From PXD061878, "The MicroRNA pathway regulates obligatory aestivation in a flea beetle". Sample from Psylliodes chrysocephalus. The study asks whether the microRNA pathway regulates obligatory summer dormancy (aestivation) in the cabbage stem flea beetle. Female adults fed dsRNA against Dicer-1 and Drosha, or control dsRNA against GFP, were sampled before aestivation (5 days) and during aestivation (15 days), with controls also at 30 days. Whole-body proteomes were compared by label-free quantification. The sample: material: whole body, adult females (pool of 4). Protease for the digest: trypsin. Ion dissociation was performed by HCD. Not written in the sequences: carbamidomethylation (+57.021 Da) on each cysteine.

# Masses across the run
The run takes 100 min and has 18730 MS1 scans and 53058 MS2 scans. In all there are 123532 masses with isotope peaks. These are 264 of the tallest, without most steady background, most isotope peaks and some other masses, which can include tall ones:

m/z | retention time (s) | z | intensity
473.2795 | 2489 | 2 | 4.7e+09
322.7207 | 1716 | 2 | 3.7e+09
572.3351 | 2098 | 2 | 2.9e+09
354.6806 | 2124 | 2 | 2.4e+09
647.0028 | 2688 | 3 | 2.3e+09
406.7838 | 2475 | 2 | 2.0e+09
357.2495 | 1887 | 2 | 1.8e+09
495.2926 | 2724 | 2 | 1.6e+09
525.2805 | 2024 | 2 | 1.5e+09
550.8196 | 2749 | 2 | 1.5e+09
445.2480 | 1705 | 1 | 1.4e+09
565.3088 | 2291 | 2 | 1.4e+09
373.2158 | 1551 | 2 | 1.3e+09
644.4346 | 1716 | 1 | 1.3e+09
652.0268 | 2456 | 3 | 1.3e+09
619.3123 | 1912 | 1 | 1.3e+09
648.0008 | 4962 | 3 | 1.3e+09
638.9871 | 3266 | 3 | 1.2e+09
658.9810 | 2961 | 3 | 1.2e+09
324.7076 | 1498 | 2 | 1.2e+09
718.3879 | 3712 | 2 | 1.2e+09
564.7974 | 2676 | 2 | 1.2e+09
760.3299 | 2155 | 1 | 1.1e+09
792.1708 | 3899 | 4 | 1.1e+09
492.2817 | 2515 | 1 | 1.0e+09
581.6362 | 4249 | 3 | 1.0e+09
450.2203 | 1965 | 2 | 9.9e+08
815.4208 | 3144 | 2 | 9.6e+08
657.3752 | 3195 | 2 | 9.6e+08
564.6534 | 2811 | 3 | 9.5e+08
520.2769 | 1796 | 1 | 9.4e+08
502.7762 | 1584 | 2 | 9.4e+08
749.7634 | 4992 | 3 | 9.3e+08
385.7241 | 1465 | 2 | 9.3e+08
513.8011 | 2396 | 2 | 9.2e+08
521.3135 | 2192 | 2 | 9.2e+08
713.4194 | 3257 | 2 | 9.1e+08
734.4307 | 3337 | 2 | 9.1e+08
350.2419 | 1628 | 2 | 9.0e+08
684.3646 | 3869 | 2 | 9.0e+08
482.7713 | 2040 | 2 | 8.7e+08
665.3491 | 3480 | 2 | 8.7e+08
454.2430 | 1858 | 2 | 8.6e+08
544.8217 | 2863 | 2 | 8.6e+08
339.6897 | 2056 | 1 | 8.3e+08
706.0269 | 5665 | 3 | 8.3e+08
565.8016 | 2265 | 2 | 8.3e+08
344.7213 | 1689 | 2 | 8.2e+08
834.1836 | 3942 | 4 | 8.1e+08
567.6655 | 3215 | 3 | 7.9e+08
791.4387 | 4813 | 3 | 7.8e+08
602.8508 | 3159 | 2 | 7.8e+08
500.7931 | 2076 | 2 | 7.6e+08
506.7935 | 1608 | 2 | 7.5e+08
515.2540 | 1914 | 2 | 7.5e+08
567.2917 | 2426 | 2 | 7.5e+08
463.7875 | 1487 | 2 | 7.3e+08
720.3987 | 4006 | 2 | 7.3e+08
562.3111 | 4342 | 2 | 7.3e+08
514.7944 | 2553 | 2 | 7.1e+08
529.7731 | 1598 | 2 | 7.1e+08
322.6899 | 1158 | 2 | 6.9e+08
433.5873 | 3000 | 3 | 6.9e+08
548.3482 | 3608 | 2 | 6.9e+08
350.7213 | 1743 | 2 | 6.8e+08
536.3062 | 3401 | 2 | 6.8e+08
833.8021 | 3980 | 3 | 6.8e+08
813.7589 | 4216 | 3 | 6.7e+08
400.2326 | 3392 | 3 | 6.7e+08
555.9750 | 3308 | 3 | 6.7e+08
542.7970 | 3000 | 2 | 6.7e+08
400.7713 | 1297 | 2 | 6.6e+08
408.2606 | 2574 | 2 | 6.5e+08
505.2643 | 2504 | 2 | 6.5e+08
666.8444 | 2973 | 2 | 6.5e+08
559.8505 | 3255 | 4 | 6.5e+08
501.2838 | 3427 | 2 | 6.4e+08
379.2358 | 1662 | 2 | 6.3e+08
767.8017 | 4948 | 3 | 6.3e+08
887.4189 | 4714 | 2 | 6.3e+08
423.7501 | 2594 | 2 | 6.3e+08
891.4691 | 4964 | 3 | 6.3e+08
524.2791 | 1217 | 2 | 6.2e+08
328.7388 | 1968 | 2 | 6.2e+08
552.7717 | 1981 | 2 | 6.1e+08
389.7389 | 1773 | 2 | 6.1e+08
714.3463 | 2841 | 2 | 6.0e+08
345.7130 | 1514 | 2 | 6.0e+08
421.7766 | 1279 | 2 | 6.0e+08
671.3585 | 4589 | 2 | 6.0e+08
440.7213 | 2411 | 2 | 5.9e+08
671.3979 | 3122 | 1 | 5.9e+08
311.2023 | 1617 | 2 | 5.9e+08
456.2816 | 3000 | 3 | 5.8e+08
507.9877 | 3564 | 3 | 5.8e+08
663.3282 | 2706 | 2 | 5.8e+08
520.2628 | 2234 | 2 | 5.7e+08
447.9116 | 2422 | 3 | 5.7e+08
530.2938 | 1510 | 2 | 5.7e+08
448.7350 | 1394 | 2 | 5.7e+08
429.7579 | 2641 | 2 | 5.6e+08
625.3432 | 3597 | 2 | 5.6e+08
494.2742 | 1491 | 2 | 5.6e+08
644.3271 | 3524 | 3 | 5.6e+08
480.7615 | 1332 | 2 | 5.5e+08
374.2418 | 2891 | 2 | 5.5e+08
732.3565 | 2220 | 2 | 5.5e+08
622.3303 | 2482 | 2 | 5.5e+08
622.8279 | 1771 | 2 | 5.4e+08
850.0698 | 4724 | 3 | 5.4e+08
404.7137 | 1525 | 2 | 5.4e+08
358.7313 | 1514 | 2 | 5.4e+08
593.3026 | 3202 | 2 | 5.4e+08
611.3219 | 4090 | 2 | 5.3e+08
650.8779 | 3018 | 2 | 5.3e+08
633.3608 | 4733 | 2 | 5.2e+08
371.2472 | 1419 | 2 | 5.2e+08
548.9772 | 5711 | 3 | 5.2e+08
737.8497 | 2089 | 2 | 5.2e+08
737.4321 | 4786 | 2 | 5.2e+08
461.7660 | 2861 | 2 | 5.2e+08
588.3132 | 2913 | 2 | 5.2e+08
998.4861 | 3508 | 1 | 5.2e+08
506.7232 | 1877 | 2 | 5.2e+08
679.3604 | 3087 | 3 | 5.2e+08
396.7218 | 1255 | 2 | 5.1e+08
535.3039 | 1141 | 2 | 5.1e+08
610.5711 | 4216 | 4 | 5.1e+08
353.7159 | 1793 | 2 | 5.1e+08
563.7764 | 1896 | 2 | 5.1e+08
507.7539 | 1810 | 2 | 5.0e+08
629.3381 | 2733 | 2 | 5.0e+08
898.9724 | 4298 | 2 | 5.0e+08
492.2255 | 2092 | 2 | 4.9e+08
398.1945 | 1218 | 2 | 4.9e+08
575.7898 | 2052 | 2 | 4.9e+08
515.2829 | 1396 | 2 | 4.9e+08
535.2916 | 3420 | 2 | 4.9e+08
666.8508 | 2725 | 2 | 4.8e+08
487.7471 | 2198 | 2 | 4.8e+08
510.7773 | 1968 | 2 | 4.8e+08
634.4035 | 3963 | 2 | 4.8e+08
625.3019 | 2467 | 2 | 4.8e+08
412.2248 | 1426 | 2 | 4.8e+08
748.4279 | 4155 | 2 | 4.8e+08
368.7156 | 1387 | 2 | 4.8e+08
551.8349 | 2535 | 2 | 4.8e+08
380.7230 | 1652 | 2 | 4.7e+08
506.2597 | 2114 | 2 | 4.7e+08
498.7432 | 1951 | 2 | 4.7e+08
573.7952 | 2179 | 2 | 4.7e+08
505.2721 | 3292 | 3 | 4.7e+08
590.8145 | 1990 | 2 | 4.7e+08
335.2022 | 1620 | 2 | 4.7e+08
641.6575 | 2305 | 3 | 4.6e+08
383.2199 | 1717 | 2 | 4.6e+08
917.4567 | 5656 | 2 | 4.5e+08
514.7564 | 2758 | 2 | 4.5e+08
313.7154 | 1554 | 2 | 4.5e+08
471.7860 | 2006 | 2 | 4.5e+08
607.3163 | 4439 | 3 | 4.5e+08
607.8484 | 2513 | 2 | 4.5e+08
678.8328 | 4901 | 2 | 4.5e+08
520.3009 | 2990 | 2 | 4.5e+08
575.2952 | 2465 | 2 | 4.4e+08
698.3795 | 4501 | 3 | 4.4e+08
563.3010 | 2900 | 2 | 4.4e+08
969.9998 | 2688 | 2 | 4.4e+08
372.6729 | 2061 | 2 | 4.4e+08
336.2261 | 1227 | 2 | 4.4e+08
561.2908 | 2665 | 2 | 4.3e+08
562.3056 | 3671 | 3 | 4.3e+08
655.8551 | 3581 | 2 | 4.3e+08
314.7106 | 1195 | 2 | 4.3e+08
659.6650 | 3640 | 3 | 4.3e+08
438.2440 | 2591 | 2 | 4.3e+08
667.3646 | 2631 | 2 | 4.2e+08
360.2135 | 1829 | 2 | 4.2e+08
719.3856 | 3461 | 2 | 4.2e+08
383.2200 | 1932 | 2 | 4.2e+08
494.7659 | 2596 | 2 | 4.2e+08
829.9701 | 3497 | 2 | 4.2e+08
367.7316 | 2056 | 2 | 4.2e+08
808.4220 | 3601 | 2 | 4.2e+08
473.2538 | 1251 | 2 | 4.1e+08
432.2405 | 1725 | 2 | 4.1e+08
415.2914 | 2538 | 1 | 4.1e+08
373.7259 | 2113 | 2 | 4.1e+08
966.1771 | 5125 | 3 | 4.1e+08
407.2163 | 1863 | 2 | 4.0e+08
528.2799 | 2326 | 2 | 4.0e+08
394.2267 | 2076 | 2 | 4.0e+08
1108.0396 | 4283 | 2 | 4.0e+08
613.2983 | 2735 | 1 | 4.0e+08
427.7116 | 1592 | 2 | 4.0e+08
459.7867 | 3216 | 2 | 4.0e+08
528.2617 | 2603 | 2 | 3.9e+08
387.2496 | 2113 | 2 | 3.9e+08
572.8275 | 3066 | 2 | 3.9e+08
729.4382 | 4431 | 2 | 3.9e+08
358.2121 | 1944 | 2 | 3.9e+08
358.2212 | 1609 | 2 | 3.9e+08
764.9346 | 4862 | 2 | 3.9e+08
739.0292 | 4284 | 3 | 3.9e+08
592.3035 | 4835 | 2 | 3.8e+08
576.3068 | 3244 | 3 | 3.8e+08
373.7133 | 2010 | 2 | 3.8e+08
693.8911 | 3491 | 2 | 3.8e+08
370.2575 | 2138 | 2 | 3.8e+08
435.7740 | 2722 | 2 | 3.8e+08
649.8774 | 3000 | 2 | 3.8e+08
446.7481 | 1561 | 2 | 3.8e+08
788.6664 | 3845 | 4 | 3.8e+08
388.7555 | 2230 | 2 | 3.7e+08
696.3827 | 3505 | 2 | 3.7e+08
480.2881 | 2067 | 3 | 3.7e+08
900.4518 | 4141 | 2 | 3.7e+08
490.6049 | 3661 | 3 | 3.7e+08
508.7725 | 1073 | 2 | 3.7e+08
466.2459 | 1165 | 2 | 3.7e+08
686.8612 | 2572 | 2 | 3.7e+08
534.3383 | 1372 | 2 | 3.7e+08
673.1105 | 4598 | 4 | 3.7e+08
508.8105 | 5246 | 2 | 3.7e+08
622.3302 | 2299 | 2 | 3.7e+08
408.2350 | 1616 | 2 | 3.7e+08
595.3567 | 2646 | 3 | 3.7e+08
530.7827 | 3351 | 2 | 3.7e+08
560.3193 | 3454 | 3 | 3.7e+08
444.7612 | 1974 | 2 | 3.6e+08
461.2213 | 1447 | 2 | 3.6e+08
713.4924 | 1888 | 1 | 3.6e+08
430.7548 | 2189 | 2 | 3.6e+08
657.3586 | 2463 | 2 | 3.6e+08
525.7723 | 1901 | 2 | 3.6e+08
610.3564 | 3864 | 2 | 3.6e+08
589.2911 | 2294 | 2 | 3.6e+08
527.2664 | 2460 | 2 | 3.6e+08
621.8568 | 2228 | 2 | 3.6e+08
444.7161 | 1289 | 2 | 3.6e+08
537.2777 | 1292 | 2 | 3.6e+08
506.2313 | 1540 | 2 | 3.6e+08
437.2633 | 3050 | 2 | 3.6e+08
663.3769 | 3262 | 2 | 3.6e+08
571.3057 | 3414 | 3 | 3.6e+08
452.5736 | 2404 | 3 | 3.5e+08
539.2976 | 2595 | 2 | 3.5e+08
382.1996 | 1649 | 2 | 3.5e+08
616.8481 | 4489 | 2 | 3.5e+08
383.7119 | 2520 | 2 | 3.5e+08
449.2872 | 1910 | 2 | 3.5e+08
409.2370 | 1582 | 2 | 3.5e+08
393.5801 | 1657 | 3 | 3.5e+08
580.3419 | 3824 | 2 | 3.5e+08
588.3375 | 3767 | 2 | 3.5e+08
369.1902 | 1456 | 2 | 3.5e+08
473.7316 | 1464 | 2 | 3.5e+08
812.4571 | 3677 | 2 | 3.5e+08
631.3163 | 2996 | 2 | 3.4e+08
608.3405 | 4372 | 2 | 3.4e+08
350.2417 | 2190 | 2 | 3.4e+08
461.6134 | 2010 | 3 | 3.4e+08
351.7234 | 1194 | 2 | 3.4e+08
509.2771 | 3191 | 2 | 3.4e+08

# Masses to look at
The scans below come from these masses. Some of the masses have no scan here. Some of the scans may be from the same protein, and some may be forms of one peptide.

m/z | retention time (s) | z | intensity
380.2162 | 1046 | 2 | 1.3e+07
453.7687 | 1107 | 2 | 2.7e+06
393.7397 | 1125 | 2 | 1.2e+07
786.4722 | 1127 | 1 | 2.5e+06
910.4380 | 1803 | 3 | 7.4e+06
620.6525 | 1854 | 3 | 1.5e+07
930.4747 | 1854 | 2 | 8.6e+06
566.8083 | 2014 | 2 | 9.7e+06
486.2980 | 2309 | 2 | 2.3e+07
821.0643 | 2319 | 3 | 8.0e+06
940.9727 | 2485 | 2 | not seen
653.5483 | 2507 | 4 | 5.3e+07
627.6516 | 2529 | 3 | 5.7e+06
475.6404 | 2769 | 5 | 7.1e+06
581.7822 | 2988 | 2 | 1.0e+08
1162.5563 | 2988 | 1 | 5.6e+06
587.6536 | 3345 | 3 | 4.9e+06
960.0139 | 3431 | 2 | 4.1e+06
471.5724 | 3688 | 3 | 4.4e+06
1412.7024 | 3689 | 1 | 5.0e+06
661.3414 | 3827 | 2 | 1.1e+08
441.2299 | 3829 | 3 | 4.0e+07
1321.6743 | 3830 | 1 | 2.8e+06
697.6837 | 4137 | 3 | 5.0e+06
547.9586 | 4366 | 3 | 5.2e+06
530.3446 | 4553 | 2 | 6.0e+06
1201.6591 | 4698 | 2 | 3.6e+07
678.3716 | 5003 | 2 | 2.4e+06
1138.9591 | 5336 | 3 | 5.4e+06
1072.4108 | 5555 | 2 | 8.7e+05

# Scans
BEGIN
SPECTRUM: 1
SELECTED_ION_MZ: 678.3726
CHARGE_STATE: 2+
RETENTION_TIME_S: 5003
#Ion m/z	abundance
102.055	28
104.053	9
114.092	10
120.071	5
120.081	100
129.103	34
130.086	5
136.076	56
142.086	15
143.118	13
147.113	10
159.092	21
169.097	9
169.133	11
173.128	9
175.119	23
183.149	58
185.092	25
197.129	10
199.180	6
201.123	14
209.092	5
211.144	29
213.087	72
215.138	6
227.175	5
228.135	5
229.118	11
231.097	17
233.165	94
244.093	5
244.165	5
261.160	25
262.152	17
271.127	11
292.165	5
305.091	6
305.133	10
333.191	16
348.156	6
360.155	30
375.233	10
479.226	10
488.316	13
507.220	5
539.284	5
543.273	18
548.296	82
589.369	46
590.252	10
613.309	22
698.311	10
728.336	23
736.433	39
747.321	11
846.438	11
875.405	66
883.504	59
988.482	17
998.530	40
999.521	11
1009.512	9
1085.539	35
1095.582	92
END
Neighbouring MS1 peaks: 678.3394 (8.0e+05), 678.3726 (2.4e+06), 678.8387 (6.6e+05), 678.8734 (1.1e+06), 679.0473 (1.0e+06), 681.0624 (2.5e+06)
Explained peaks: 175.119 -> y1, 262.152 -> y2, 375.233 -> y3, 488.316 -> y4, 589.369 -> y5, 736.433 -> y6, 883.504 -> y7, 998.530 -> y8, 1095.582 -> y9, 548.296 -> y9++, 261.160 -> b2, 539.284 -> y9-H2O++, 233.165 -> a2, 173.128 -> int. IS-CO, 183.149 -> int. LP-CO, 185.092 -> int. PD-CO, 197.129 -> int. TL-H2O, 199.180 -> int. LI-CO, 201.123 -> int. IS, 211.144 -> int. LP, 213.087 -> int. PD, 215.138 -> int. TL, 227.175 -> int. LI, 360.155 -> int. PDF, 507.220 -> int. PDFF, 120.081 -> imm. F
Interpretation: FLPDFFTLISR
Reliability: high, 99%
Protein: Pre-rRNA-processing protein Ipi1 N-terminal domain-containing protein (PSYICH_LOCUS3091, A0A9P0CL56)

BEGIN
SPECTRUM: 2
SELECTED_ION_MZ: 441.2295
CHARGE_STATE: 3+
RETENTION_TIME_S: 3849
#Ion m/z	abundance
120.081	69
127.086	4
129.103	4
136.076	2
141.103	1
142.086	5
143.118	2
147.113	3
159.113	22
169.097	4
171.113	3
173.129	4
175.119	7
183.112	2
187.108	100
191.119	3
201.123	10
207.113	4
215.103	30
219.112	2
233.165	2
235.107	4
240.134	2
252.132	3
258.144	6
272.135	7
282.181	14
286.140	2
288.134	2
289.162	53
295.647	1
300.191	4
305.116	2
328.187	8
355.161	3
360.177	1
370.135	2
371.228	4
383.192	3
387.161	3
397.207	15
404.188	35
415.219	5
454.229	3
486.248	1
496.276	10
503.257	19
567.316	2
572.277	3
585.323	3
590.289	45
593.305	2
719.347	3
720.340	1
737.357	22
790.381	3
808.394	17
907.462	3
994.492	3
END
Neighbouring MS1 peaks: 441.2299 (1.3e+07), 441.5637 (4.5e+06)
Explained peaks: 175.119 -> y1, 289.162 -> y2, 404.188 -> y3, 503.257 -> y4, 252.132 -> y4++, 590.289 -> y5, 295.647 -> y5++, 737.357 -> y6, 808.394 -> y7, 907.462 -> y8, 994.492 -> y9, 215.103 -> b2, 328.187 -> b3, 415.219 -> b4, 585.323 -> b6, 272.135 -> y2-NH3, 387.161 -> y3-NH3, 572.277 -> y5-H2O, 719.347 -> y6-H2O, 360.177 -> y6-H2O++, 790.381 -> y7-H2O, 397.207 -> b4-H2O, 496.276 -> b5-H2O, 567.316 -> b6-H2O, 187.108 -> a2, 300.191 -> a3, 143.118 -> int. VA-CO, 171.113 -> int. VA, 173.129 -> int. LS-CO, 183.112 -> int. LS-H2O, 191.119 -> int. AF-CO, 201.123 -> int. LS, 207.113 -> int. FS-CO, 219.112 -> int. AF, 235.107 -> int. FS, 240.134 -> int. SVA-H2O, 258.144 -> int. SVA, 371.228 -> int. LSVA, 120.081 -> imm. F
Interpretation: DVLSVAFSVDNR
Reliability: high, 99%
Protein: Small ribosomal subunit protein RACK1 (PSYICH_LOCUS9786, A0A9P0D1D7)

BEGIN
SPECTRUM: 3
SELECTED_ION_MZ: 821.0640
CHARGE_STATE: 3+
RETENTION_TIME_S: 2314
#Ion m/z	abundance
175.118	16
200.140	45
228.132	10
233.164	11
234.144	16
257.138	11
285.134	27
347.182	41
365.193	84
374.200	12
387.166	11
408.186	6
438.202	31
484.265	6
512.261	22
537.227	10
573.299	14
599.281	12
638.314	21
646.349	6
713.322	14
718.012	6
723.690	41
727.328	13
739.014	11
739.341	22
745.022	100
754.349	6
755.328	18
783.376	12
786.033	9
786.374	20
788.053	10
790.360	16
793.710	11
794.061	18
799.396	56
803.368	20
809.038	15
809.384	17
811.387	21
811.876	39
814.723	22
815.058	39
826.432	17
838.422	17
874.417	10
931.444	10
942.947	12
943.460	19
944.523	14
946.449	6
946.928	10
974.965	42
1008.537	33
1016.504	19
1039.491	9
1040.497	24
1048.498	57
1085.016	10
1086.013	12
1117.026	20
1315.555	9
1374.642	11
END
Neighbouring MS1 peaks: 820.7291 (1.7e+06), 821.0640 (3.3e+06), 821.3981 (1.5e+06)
Explained peaks: -
Interpretation: not identified

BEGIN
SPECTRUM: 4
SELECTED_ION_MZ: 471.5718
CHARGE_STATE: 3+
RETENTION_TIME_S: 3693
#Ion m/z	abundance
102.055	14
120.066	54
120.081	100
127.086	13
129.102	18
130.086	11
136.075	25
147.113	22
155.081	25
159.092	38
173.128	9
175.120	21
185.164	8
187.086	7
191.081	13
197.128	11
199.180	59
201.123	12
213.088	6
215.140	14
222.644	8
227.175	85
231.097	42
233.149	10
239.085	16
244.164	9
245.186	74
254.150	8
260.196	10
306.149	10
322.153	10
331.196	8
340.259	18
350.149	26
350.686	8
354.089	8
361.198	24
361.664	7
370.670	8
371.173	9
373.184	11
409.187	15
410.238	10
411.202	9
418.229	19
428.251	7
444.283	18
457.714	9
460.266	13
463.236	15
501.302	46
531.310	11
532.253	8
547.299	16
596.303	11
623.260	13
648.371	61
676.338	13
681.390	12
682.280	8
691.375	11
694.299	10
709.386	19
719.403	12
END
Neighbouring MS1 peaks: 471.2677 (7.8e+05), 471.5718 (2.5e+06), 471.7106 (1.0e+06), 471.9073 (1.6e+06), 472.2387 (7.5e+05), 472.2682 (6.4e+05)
Explained peaks: 147.113 -> y1, 260.196 -> y2, 444.283 -> y4, 222.644 -> y4++, 501.302 -> y5, 648.371 -> y6, 719.403 -> y7, 350.149 -> b2, 463.236 -> b3, 623.260 -> b4, 694.299 -> b5, 129.102 -> y1-H2O, 130.086 -> y1-NH3, 322.153 -> a2, 373.184 -> int. AFGP, 120.081 -> imm. F, 136.075 -> imm. Y, 159.092 -> imm. W
Interpretation: YWLCAAFGPSIK
Reliability: high, 99%
Protein: Small ribosomal subunit protein RACK1 (PSYICH_LOCUS9786, A0A9P0D1D7)

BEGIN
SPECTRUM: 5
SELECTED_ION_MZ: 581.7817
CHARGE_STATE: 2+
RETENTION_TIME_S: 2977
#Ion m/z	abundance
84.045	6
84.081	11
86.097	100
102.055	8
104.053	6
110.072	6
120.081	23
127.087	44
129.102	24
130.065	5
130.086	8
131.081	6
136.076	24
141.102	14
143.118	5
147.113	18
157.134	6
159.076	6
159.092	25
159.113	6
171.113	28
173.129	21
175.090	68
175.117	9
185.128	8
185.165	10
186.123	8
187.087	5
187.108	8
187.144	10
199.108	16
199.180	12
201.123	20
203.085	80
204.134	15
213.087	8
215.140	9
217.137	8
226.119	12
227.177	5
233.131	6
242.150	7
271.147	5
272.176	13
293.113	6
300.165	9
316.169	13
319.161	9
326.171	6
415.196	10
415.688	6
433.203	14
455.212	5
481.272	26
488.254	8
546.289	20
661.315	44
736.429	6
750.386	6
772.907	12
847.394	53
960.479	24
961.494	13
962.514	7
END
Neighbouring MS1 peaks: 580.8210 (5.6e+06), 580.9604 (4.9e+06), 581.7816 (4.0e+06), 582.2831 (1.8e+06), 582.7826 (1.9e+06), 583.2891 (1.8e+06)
Explained peaks: 147.113 -> y1, 204.134 -> y2, 319.161 -> y3, 433.203 -> y4, 546.289 -> y5, 661.315 -> y6, 847.394 -> y7, 960.479 -> y8, 203.085 -> b2, 316.169 -> b3, 129.102 -> y1-H2O, 130.086 -> y1-NH3, 186.123 -> y2-H2O, 187.108 -> y2-NH3, 415.196 -> y4-H2O, 415.688 -> y7-NH3++, 175.090 -> a2, 84.081 -> imm. K-NH3, 86.097 -> imm. L/I, 104.053 -> imm. M, 159.092 -> imm. W
Interpretation: AMLWDLNDGK
Reliability: high, 99%
Protein: Small ribosomal subunit protein RACK1 (PSYICH_LOCUS9786, A0A9P0D1D7)

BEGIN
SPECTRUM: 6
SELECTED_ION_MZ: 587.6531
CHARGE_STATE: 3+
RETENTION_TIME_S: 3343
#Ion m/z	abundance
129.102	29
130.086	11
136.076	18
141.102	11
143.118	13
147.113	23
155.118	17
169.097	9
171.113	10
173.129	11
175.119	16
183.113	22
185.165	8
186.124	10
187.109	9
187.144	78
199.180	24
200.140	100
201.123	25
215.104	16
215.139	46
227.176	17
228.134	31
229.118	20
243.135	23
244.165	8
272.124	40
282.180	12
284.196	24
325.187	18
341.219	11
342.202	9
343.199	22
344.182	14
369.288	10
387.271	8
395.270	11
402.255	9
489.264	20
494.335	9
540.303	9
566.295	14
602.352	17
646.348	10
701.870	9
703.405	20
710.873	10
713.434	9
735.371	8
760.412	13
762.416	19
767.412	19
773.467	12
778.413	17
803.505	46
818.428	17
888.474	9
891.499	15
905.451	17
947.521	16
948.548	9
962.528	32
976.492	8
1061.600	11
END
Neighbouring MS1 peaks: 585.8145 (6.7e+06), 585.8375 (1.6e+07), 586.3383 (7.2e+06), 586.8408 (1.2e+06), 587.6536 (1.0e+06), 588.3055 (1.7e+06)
Explained peaks: 147.113 -> y1, 778.413 -> y6, 891.499 -> y7, 962.528 -> y8, 1061.600 -> y9, 646.348 -> y11++, 710.873 -> y12++, 767.412 -> y13++, 228.134 -> b2, 341.219 -> b3, 129.102 -> y1-H2O, 130.086 -> y1-NH3, 701.870 -> y12-H2O++, 200.140 -> a2, 284.196 -> int. VAL, 344.182 -> int. ETL
Interpretation: NILEETVALCETLKK
Reliability: high, 99%
Protein: Chaoptin (PSYICH_LOCUS11997, A0A9P0GKM0)

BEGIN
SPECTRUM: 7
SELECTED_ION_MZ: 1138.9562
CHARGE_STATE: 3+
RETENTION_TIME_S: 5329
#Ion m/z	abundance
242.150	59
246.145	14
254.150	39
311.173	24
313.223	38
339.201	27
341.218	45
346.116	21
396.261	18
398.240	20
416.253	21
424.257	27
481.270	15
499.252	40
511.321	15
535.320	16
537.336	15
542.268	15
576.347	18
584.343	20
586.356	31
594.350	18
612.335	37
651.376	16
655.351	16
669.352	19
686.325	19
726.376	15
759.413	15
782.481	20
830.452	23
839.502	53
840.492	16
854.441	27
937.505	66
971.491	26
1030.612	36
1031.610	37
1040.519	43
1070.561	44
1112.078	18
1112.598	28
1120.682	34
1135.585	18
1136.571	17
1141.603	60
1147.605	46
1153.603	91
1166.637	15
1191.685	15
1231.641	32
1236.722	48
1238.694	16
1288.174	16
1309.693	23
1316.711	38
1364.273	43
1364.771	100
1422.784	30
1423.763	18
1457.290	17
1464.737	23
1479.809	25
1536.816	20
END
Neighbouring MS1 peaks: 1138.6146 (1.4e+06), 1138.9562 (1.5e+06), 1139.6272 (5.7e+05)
Explained peaks: -
Interpretation: unknown

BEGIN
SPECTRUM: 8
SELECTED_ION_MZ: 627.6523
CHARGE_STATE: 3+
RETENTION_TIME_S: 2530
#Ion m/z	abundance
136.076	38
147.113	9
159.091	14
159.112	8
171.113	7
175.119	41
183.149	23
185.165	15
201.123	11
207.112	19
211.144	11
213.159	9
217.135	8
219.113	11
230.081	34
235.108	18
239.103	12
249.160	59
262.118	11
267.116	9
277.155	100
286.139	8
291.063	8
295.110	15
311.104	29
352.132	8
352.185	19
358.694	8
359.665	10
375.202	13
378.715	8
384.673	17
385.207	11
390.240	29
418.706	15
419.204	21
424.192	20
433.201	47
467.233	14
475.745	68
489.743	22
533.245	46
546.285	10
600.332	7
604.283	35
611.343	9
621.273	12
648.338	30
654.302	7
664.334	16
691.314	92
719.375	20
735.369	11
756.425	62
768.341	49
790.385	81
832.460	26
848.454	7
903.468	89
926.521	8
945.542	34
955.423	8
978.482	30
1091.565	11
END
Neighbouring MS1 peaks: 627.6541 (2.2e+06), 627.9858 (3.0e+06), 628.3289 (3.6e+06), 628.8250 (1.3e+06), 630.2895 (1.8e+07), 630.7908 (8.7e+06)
Explained peaks: 175.119 -> y1, 533.245 -> y4, 604.283 -> y5, 691.314 -> y6, 790.385 -> y7, 903.468 -> y8, 235.108 -> b2, 654.302 -> b6, 768.341 -> b7, 384.673 -> b7++, 433.201 -> b8++, 978.482 -> b9, 489.743 -> b9++, 1091.565 -> b10, 546.285 -> b10++, 424.192 -> b8-H2O++, 207.112 -> a2, 183.149 -> int. PI-CO, 185.165 -> int. IV-CO, 211.144 -> int. PI, 213.159 -> int. IV, 159.091 -> imm. W
Interpretation: FSPNHANPIIVSAGWDR
Reliability: high, 99%
Protein: Small ribosomal subunit protein RACK1 (PSYICH_LOCUS9786, A0A9P0D1D7)

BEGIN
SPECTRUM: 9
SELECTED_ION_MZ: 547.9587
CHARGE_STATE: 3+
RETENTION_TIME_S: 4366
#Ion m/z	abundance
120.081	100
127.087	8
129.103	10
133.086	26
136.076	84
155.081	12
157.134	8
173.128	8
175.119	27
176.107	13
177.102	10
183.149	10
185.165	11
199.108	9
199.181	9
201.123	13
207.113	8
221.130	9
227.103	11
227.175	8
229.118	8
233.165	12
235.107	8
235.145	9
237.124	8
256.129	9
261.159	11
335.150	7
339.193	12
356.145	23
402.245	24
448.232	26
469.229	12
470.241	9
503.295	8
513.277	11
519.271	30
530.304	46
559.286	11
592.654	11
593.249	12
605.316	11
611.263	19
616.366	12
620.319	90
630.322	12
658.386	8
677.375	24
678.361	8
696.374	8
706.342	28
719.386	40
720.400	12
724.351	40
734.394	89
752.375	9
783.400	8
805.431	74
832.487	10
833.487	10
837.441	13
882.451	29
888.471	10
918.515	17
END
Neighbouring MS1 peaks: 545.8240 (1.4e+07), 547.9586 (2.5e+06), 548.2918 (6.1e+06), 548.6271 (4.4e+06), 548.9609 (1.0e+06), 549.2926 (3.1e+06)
Explained peaks: 175.119 -> y1, 402.245 -> y3, 530.304 -> y4, 677.375 -> y5, 339.193 -> y5++, 734.394 -> y6, 805.431 -> y7, 918.515 -> y8, 155.081 -> b2, 256.129 -> b3, 611.263 -> b6, 724.351 -> b7, 837.441 -> b8, 513.277 -> y4-NH3, 706.342 -> b7-H2O, 127.087 -> a2, 199.108 -> int. PT, 199.181 -> int. IL-CO, 227.103 -> int. PE, 227.175 -> int. IL, 356.145 -> int. PEE, 469.229 -> int. PEEI, 120.081 -> imm. F
Interpretation: GPTPEEILAGFQNLR
Reliability: high, 99%
Protein: Prefoldin subunit 2 (PSYICH_LOCUS8585, A0A9P0D2M0)

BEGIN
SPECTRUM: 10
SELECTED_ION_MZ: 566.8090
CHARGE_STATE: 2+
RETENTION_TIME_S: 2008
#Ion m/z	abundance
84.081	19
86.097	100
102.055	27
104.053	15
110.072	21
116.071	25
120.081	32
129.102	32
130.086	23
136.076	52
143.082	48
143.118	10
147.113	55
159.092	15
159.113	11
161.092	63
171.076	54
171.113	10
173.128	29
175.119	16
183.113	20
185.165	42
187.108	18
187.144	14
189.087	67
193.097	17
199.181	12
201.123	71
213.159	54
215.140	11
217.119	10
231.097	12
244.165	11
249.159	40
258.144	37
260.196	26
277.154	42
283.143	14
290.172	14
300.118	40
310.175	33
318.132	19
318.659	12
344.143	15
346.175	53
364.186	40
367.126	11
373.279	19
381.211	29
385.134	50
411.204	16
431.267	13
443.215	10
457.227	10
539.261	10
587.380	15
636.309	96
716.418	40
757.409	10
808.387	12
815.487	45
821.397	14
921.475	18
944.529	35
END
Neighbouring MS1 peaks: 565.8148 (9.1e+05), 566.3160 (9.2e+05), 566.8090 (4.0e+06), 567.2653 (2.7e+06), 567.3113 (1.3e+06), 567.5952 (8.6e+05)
Explained peaks: 147.113 -> y1, 260.196 -> y2, 373.279 -> y3, 587.380 -> y5, 716.418 -> y6, 815.487 -> y7, 944.529 -> y8, 189.087 -> b2, 318.132 -> b3, 129.102 -> y1-H2O, 130.086 -> y1-NH3, 171.076 -> b2-H2O, 300.118 -> b3-H2O, 161.092 -> a2, 344.143 -> int. VED, 443.215 -> int. VEDV, 457.227 -> int. EDVI, 84.081 -> imm. K-NH3, 86.097 -> imm. L/I, 102.055 -> imm. E
Interpretation: STEVEDVIIK
Reliability: high, 99%
Protein: 3-hydroxyisobutyryl-CoA hydrolase, mitochondrial (PSYICH_LOCUS7937, A0A9P0GDW4)

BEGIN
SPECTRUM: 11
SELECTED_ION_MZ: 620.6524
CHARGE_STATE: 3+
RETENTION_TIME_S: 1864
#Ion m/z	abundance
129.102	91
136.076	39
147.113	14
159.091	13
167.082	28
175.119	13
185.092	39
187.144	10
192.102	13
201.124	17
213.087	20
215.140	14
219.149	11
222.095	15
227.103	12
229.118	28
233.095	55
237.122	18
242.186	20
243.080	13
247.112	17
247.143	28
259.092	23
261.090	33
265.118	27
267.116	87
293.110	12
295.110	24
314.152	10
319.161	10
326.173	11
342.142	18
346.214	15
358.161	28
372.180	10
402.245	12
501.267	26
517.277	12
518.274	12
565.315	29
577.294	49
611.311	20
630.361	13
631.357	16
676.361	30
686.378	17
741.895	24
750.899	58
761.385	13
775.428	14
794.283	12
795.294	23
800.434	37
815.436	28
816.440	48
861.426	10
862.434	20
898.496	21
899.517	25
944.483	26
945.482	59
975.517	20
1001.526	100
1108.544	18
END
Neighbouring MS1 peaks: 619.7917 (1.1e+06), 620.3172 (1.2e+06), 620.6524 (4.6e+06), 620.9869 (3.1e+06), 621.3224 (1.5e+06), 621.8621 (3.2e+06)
Explained peaks: 147.113 -> y1, 577.294 -> y5, 676.361 -> y6, 775.428 -> y7, 1001.526 -> y9, 501.267 -> y9++, 565.315 -> y10++, 686.378 -> y12++, 750.899 -> y13++, 800.434 -> y14++, 261.090 -> b2, 129.102 -> y1-H2O, 237.122 -> y4-NH3++, 741.895 -> y13-H2O++, 243.080 -> b2-H2O, 233.095 -> a2, 326.173 -> int. PEV, 358.161 -> int. VEE
Interpretation: EMVEELKPEVVSQNTK
Reliability: high, 99%
Protein: Small ribosomal subunit protein RACK1 (PSYICH_LOCUS9786, A0A9P0D1D7)

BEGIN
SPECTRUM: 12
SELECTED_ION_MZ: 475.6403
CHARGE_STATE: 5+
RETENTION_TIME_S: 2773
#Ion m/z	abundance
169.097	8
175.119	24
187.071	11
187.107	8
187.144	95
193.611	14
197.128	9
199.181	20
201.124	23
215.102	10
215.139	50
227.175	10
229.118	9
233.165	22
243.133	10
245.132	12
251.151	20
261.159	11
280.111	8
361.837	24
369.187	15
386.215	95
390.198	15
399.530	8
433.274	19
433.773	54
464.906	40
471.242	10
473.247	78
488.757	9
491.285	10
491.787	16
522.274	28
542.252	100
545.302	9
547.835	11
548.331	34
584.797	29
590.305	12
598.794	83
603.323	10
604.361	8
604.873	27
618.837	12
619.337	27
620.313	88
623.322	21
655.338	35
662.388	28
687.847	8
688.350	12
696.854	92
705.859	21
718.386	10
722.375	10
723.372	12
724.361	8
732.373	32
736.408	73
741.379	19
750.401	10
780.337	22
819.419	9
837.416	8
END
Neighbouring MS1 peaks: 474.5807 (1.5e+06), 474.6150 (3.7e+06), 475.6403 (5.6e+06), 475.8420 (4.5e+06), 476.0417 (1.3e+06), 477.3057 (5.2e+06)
Explained peaks: 175.119 -> y1, 386.215 -> y3, 193.611 -> y3++, 473.247 -> y4, 620.313 -> y5, 780.337 -> y6, 251.151 -> b2, 245.132 -> b4++, 542.252 -> b9++, 361.837 -> b9+++, 598.794 -> b10++, 399.530 -> b10+++, 655.338 -> b11++, 705.859 -> b12++, 741.379 -> b13++, 369.187 -> y3-NH3, 471.242 -> b4-H2O, 696.854 -> b12-H2O++, 732.373 -> b13-H2O++, 187.144 -> int. TL-CO, 197.128 -> int. TL-H2O, 199.181 -> int. II-CO, 201.124 -> int. LD-CO, 215.139 -> int. TL, 227.175 -> int. II, 229.118 -> int. LD
Interpretation: HLHTLDHNDIITALCFSPNR
Reliability: high, 99%
Protein: Small ribosomal subunit protein RACK1 (PSYICH_LOCUS9786, A0A9P0D1D7)

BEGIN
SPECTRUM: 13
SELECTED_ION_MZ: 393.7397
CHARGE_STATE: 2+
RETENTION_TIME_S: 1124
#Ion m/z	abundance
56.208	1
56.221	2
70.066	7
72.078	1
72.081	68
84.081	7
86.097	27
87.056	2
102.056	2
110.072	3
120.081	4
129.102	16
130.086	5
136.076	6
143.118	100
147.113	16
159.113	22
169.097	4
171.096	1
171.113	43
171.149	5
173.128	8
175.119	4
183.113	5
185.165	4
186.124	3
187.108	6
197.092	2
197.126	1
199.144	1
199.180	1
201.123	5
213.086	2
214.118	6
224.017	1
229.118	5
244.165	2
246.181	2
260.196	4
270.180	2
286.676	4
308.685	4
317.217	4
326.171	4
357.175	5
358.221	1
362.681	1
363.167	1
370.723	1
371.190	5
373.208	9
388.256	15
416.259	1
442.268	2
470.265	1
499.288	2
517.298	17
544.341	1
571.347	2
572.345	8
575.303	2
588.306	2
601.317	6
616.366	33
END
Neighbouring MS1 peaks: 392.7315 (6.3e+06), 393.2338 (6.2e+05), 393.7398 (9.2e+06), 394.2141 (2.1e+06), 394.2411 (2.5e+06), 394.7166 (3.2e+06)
Explained peaks: 147.113 -> y1, 260.196 -> y2, 317.217 -> y3, 388.256 -> y4, 517.298 -> y5, 616.366 -> y6, 308.685 -> y6++, 358.221 -> y7++, 171.113 -> b2, 270.180 -> b3, 470.265 -> b5, 129.102 -> y1-H2O, 130.086 -> y1-NH3, 499.288 -> y5-H2O, 143.118 -> a2, 442.268 -> a5, 171.149 -> int. VV-CO, 199.144 -> int. VV, 201.123 -> int. VE-CO, 229.118 -> int. VE, 357.175 -> int. VEAG, 371.190 -> int. EAGL, 72.081 -> imm. V, 84.081 -> imm. K-NH3, 86.097 -> imm. L/I, 102.056 -> imm. E
Interpretation: AVVEAGLK
Reliability: high, 99%
Protein: 3-hydroxyisobutyryl-CoA hydrolase, mitochondrial (PSYICH_LOCUS7937, A0A9P0GDW4)

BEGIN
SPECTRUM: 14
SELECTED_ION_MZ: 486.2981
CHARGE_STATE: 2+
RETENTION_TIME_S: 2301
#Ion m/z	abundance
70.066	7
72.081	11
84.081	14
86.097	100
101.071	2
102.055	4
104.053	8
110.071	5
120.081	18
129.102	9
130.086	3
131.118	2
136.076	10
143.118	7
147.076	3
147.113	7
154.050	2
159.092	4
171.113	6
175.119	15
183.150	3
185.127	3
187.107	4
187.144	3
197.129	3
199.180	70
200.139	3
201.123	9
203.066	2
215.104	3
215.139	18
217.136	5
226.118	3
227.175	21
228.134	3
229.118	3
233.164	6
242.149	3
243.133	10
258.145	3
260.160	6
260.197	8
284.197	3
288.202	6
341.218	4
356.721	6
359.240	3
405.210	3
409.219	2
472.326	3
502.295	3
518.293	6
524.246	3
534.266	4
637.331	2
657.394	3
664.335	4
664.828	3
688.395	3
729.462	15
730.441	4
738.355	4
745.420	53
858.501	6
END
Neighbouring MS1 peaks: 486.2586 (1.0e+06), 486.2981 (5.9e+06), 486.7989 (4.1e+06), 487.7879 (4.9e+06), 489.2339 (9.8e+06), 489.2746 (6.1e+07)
Explained peaks: 175.119 -> y1, 405.210 -> y3, 518.293 -> y4, 688.395 -> y6, 745.420 -> y7, 858.501 -> y8, 227.175 -> b2, 284.197 -> b3, 341.218 -> b4, 199.180 -> a2, 143.118 -> int. IG-CO, 171.113 -> int. IG, 187.144 -> int. LT-CO, 197.129 -> int. LT-H2O, 215.139 -> int. LT, 228.134 -> int. IGG, 86.097 -> imm. L/I, 102.055 -> imm. E
Interpretation: LIGGILTER
Reliability: high, 99%
Protein: Prefoldin subunit 2 (PSYICH_LOCUS8585, A0A9P0D2M0)

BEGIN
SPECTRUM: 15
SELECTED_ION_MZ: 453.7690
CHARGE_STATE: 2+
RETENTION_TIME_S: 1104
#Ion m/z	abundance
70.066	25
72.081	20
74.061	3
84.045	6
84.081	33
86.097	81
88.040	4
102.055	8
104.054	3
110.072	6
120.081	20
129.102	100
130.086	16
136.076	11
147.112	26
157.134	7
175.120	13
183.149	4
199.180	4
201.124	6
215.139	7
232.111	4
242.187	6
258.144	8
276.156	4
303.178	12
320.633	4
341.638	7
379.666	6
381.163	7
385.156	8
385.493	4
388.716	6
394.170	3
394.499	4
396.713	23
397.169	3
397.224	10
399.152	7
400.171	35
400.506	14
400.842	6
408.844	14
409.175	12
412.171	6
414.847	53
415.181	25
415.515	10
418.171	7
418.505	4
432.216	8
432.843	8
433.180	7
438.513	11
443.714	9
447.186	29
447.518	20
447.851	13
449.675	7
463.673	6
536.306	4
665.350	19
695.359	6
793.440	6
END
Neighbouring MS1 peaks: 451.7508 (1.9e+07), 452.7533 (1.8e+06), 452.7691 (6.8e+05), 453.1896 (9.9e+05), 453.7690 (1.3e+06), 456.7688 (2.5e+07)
Explained peaks: 147.112 -> y1, 276.156 -> y2, 536.306 -> y4, 665.350 -> y5, 793.440 -> y6, 397.224 -> y6++, 242.187 -> b2, 129.102 -> y1-H2O, 130.086 -> y1-NH3, 258.144 -> y2-H2O, 388.716 -> y6-NH3++, 84.045 -> imm. E-H2O, 84.081 -> imm. K-NH3, 86.097 -> imm. L/I, 102.055 -> imm. E, 120.081 -> imm. F
Interpretation: LKEFIEK
Reliability: medium, 75%
Protein: Prefoldin subunit 2 (PSYICH_LOCUS8585, A0A9P0D2M0), if the peptide is right

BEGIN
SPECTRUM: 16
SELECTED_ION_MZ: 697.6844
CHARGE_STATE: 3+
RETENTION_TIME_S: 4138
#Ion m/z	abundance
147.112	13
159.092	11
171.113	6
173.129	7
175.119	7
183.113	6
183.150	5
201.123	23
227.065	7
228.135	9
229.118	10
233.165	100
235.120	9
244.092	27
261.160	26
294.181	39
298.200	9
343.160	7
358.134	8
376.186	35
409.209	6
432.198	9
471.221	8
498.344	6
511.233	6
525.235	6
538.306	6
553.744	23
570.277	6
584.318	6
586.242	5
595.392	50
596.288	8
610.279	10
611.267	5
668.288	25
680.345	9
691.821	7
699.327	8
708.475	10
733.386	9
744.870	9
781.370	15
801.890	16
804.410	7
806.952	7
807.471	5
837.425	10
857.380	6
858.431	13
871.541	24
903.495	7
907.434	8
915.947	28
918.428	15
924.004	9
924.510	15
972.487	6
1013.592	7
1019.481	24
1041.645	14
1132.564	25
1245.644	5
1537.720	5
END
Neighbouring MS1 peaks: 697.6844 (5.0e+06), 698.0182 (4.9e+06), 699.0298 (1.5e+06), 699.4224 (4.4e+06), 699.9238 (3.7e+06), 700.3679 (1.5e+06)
Explained peaks: 147.112 -> y1, 294.181 -> y2, 409.209 -> y3, 611.267 -> y5, 668.288 -> y6, 781.370 -> y7, 918.428 -> y8, 1019.481 -> y9, 1132.564 -> y10, 1245.644 -> y11, 680.345 -> y12++, 744.870 -> y13++, 801.890 -> y14++, 858.431 -> y15++, 915.947 -> y16++, 972.487 -> y17++, 261.160 -> b2, 376.186 -> b3, 907.434 -> y16-NH3++, 233.165 -> a2, 171.113 -> int. IG, 201.123 -> int. LD-CO, 228.135 -> int. LN, 229.118 -> int. LD, 244.092 -> int. NE, 343.160 -> int. DLN, 358.134 -> int. NEN, 471.221 -> int. LNEN
Interpretation: FLDLNENIITHIGSDDFK
Reliability: high, 99%
Protein: Chaoptin (PSYICH_LOCUS11997, A0A9P0GKM0)

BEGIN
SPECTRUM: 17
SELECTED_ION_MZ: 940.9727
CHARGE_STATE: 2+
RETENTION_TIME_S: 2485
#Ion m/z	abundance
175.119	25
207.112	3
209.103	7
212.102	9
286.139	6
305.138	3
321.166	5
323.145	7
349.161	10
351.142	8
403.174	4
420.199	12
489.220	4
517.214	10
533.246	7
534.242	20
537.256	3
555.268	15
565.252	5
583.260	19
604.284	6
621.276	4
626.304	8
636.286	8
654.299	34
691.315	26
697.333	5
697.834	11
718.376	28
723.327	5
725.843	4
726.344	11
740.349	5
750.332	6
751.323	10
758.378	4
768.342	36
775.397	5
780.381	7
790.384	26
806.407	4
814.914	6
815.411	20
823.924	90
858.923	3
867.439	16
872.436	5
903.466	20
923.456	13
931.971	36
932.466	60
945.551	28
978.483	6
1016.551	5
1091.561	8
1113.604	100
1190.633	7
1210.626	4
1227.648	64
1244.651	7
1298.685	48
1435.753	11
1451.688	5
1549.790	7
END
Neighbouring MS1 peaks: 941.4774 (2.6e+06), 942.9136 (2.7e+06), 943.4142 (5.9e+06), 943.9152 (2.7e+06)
The same neutral mass as scan 8, at another charge. Shared peaks include that scan's b9, b10, y1, y4, y5, y6, y7 and y8.
Explained peaks: 175.119 -> y1, 533.246 -> y4, 604.284 -> y5, 691.315 -> y6, 790.384 -> y7, 903.466 -> y8, 1016.551 -> y9, 1113.604 -> y10, 1227.648 -> y11, 1298.685 -> y12, 1435.753 -> y13, 718.376 -> y13++, 1549.790 -> y14, 775.397 -> y14++, 823.924 -> y15++, 867.439 -> y16++, 583.260 -> b5, 654.299 -> b6, 768.342 -> b7, 978.483 -> b9, 1091.561 -> b10, 1190.633 -> b11, 1210.626 -> y11-NH3, 814.914 -> y15-H2O++, 815.411 -> y15-NH3++, 858.923 -> y16-NH3++, 565.252 -> b5-H2O, 636.286 -> b6-H2O, 750.332 -> b7-H2O, 751.323 -> b7-NH3, 207.112 -> a2, 555.268 -> a5, 626.304 -> a6, 740.349 -> a7, 931.971 -> precursor-H2O++, 932.466 -> precursor-NH3++, 209.103 -> int. HA, 212.102 -> int. PN, 323.145 -> int. NHA, 349.161 -> int. PNH, 420.199 -> int. PNHA, 534.242 -> int. PNHAN
Interpretation: FSPNHANPIIVSAGWDR
Reliability: high, 99%
Protein: Small ribosomal subunit protein RACK1 (PSYICH_LOCUS9786, A0A9P0D1D7)

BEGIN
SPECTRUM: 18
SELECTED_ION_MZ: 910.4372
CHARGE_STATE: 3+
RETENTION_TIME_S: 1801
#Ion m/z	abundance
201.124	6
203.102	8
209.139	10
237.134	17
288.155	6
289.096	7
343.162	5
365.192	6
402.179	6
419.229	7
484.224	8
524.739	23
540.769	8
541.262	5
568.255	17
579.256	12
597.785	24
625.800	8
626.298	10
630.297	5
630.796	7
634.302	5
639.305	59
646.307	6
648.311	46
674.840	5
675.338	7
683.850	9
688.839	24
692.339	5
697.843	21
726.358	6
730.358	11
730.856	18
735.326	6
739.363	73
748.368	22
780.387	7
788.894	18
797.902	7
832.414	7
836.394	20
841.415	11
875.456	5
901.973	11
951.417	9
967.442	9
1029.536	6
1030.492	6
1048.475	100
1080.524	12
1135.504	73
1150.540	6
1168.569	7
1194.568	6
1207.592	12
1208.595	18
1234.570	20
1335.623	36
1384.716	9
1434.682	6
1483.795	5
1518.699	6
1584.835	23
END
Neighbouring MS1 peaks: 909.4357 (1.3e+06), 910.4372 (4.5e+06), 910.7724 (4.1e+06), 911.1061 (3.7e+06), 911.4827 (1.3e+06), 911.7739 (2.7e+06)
Explained peaks: 419.229 -> y5, 579.256 -> y6, 692.339 -> y7, 836.394 -> y9, 951.417 -> y10, 1048.475 -> y11, 524.739 -> y11++, 1135.504 -> y12, 568.255 -> y12++, 1234.570 -> y13, 1335.623 -> y14, 1434.682 -> y15, 365.192 -> b3, 646.307 -> b6, 967.442 -> b9, 484.224 -> b9++, 1080.524 -> b10, 540.769 -> b10++, 1194.568 -> b11, 597.785 -> b11++, 648.311 -> b12++, 697.843 -> b13++, 748.368 -> b14++, 797.902 -> b15++, 841.415 -> b16++, 1518.699 -> y16-NH3, 639.305 -> b12-H2O++, 688.839 -> b13-H2O++, 739.363 -> b14-H2O++, 788.894 -> b15-H2O++, 832.414 -> b16-H2O++, 201.124 -> int. TV, 288.155 -> int. TVS
Interpretation: INHSGHTGYLNTVTVSPDGSLCASGGK
Reliability: high, 99%
Protein: Small ribosomal subunit protein RACK1 (PSYICH_LOCUS9786, A0A9P0D1D7)

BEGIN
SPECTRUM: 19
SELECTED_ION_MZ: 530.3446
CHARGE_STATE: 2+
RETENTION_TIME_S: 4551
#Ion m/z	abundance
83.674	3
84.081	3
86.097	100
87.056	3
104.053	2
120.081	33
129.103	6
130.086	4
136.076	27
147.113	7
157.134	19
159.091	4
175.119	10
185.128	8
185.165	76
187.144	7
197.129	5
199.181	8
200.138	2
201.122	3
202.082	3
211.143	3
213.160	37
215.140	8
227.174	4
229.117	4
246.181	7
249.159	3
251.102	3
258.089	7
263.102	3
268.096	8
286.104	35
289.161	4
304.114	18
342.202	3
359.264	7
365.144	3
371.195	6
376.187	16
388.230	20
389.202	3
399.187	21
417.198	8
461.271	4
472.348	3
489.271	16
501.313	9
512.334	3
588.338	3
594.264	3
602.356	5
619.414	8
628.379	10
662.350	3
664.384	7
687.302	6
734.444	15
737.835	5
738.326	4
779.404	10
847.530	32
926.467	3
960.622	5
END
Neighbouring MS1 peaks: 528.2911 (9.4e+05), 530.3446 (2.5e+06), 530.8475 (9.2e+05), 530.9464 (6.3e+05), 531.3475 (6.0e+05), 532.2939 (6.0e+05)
Explained peaks: 147.113 -> y1, 246.181 -> y2, 359.264 -> y3, 472.348 -> y4, 619.414 -> y5, 734.444 -> y6, 847.530 -> y7, 213.160 -> b2, 588.338 -> b5, 129.103 -> y1-H2O, 130.086 -> y1-NH3, 185.165 -> a2, 199.181 -> int. LL-CO, 201.122 -> int. LD-CO, 227.174 -> int. LL, 229.117 -> int. LD, 263.102 -> int. DF, 342.202 -> int. LLD, 376.187 -> int. LDF, 489.271 -> int. LLDF, 84.081 -> imm. K-NH3, 86.097 -> imm. L/I, 120.081 -> imm. F
Interpretation: VLLDFLIVK
Reliability: high, 99%
Protein: FAS-associated factor 1 (PSYICH_LOCUS13245, A0A9P0D838)

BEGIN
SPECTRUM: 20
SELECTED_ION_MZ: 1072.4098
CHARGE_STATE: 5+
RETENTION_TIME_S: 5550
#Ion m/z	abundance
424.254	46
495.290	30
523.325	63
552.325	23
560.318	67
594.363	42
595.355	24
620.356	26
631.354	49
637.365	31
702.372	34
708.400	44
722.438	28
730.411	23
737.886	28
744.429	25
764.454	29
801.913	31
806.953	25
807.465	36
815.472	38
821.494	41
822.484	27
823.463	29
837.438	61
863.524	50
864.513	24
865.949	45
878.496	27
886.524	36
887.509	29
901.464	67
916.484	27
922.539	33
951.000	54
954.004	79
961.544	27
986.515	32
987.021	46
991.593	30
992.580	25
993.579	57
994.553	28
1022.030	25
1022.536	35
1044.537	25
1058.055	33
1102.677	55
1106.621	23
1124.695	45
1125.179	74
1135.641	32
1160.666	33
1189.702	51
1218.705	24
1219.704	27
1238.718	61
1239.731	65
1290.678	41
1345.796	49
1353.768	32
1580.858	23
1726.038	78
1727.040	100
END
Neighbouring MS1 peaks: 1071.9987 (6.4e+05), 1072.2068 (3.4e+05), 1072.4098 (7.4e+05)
Explained peaks: -
Interpretation: none found

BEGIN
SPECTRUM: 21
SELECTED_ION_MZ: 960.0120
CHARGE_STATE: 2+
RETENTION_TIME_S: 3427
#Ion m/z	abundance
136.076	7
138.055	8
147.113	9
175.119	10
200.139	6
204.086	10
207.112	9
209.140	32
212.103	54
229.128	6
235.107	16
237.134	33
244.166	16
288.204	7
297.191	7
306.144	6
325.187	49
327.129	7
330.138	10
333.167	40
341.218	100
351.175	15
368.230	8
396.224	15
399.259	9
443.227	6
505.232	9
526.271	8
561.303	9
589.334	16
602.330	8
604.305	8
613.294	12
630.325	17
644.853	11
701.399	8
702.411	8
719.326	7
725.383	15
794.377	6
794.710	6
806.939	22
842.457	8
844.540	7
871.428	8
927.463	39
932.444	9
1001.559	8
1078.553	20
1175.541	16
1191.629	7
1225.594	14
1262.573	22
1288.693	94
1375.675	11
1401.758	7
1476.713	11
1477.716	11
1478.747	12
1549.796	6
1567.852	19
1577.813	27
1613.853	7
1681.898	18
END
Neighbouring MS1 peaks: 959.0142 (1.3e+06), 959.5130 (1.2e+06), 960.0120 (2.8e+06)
Explained peaks: -
Interpretation: no reliable match

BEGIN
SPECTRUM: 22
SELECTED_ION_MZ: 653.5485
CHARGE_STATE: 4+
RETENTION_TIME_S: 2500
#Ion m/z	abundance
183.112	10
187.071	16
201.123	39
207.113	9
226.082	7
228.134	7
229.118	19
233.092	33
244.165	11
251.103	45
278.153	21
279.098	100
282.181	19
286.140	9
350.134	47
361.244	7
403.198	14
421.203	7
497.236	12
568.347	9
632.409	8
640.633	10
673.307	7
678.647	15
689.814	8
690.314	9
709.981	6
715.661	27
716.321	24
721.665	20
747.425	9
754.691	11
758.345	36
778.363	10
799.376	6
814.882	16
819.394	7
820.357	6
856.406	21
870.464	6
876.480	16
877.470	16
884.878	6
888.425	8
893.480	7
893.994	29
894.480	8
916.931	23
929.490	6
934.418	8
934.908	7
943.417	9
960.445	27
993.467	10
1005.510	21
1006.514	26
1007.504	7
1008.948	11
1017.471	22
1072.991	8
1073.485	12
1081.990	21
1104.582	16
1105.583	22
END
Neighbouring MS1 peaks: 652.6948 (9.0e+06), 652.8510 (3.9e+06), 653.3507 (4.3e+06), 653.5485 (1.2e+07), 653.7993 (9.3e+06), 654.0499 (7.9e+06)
Explained peaks: 278.153 -> y2, 799.376 -> y7, 856.406 -> y8, 993.467 -> y9, 497.236 -> y9++, 689.814 -> y12++, 758.345 -> y13++, 814.882 -> y14++, 888.425 -> y15++, 916.931 -> y16++, 960.445 -> y17++, 640.633 -> y17+++, 1017.471 -> y18++, 678.647 -> y18+++, 1081.990 -> y19++, 721.665 -> y19+++, 754.691 -> y20+++, 778.363 -> y21+++, 279.098 -> b2, 350.134 -> b3, 1008.948 -> b18++, 1072.991 -> y19-H2O++, 1073.485 -> y19-NH3++, 251.103 -> a2, 187.071 -> int. DA, 201.123 -> int. VE-CO, 229.118 -> int. VE, 286.140 -> int. DAV, 690.314 -> y12++ isotope
Interpretation: YDAVENSGFIHQEQHGGFSMVMK
Reliability: medium, 75%

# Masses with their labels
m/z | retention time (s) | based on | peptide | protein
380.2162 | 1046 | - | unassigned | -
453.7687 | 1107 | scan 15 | LKEFIEK (uncertain) | Prefoldin subunit 2 (A0A9P0D2M0), if the peptide is right
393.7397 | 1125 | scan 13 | AVVEAGLK | 3-hydroxyisobutyryl-CoA hydrolase, mitochondrial (A0A9P0GDW4)
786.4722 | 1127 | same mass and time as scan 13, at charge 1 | AVVEAGLK | 3-hydroxyisobutyryl-CoA hydrolase, mitochondrial (A0A9P0GDW4)
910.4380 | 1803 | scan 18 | INHSGHTGYLNTVTVSPDGSLCASGGK | Small ribosomal subunit protein RACK1 (A0A9P0D1D7)
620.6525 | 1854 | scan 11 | EMVEELKPEVVSQNTK | Small ribosomal subunit protein RACK1 (A0A9P0D1D7)
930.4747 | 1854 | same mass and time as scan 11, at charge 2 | EMVEELKPEVVSQNTK | Small ribosomal subunit protein RACK1 (A0A9P0D1D7)
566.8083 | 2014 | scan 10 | STEVEDVIIK | 3-hydroxyisobutyryl-CoA hydrolase, mitochondrial (A0A9P0GDW4)
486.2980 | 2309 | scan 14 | LIGGILTER | Prefoldin subunit 2 (A0A9P0D2M0)
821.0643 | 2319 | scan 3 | unassigned | -
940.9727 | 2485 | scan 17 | FSPNHANPIIVSAGWDR | Small ribosomal subunit protein RACK1 (A0A9P0D1D7)
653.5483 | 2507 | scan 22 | YDAVENSGFIHQEQHGGFSMVMK (uncertain) | -
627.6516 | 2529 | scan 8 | FSPNHANPIIVSAGWDR | Small ribosomal subunit protein RACK1 (A0A9P0D1D7)
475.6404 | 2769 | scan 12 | HLHTLDHNDIITALCFSPNR | Small ribosomal subunit protein RACK1 (A0A9P0D1D7)
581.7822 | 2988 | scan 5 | AMLWDLNDGK | Small ribosomal subunit protein RACK1 (A0A9P0D1D7)
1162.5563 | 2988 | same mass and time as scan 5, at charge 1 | AMLWDLNDGK | Small ribosomal subunit protein RACK1 (A0A9P0D1D7)
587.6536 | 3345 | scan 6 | NILEETVALCETLKK | Chaoptin (A0A9P0GKM0)
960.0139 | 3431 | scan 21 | unassigned | -
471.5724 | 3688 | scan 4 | YWLCAAFGPSIK | Small ribosomal subunit protein RACK1 (A0A9P0D1D7)
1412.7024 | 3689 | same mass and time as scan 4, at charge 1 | YWLCAAFGPSIK | Small ribosomal subunit protein RACK1 (A0A9P0D1D7)
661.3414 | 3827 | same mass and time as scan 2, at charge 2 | DVLSVAFSVDNR | Small ribosomal subunit protein RACK1 (A0A9P0D1D7)
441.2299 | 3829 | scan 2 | DVLSVAFSVDNR | Small ribosomal subunit protein RACK1 (A0A9P0D1D7)
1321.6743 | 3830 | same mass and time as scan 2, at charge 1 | DVLSVAFSVDNR | Small ribosomal subunit protein RACK1 (A0A9P0D1D7)
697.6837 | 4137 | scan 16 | FLDLNENIITHIGSDDFK | Chaoptin (A0A9P0GKM0)
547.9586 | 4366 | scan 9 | GPTPEEILAGFQNLR | Prefoldin subunit 2 (A0A9P0D2M0)
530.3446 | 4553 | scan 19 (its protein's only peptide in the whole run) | VLLDFLIVK | FAS-associated factor 1 (A0A9P0D838) (rests on one peptide)
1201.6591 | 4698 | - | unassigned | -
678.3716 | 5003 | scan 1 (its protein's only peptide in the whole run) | FLPDFFTLISR | Pre-rRNA-processing protein Ipi1 N-terminal domain-containing protein (A0A9P0CL56) (rests on one peptide)
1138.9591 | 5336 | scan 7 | unassigned | -
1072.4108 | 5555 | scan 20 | unassigned | -

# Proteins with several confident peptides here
- Scans 2, 4, 5, 8, 11, 12, 17 and 18: 7 peptides of Small ribosomal subunit protein RACK1 (PSYICH_LOCUS9786, A0A9P0D1D7). These scans cover residues 107-118, 156-172, 186-212, 216-257 and 265-280 of its 317 residues.
- Scans 6 and 16: 2 peptides of Chaoptin (PSYICH_LOCUS11997, A0A9P0GKM0). These scans cover residues 357-371 and 398-415 of its 1018 residues.
- Scans 9 and 14: 2 peptides of Prefoldin subunit 2 (PSYICH_LOCUS8585, A0A9P0D2M0). These scans cover residues 12-26 and 65-73 of its 142 residues. Scan 15 may belong here too.
- Scans 10 and 13: 2 peptides of 3-hydroxyisobutyryl-CoA hydrolase, mitochondrial (PSYICH_LOCUS7937, A0A9P0GDW4). These scans cover residues 27-36 and 95-102 of its 275 residues.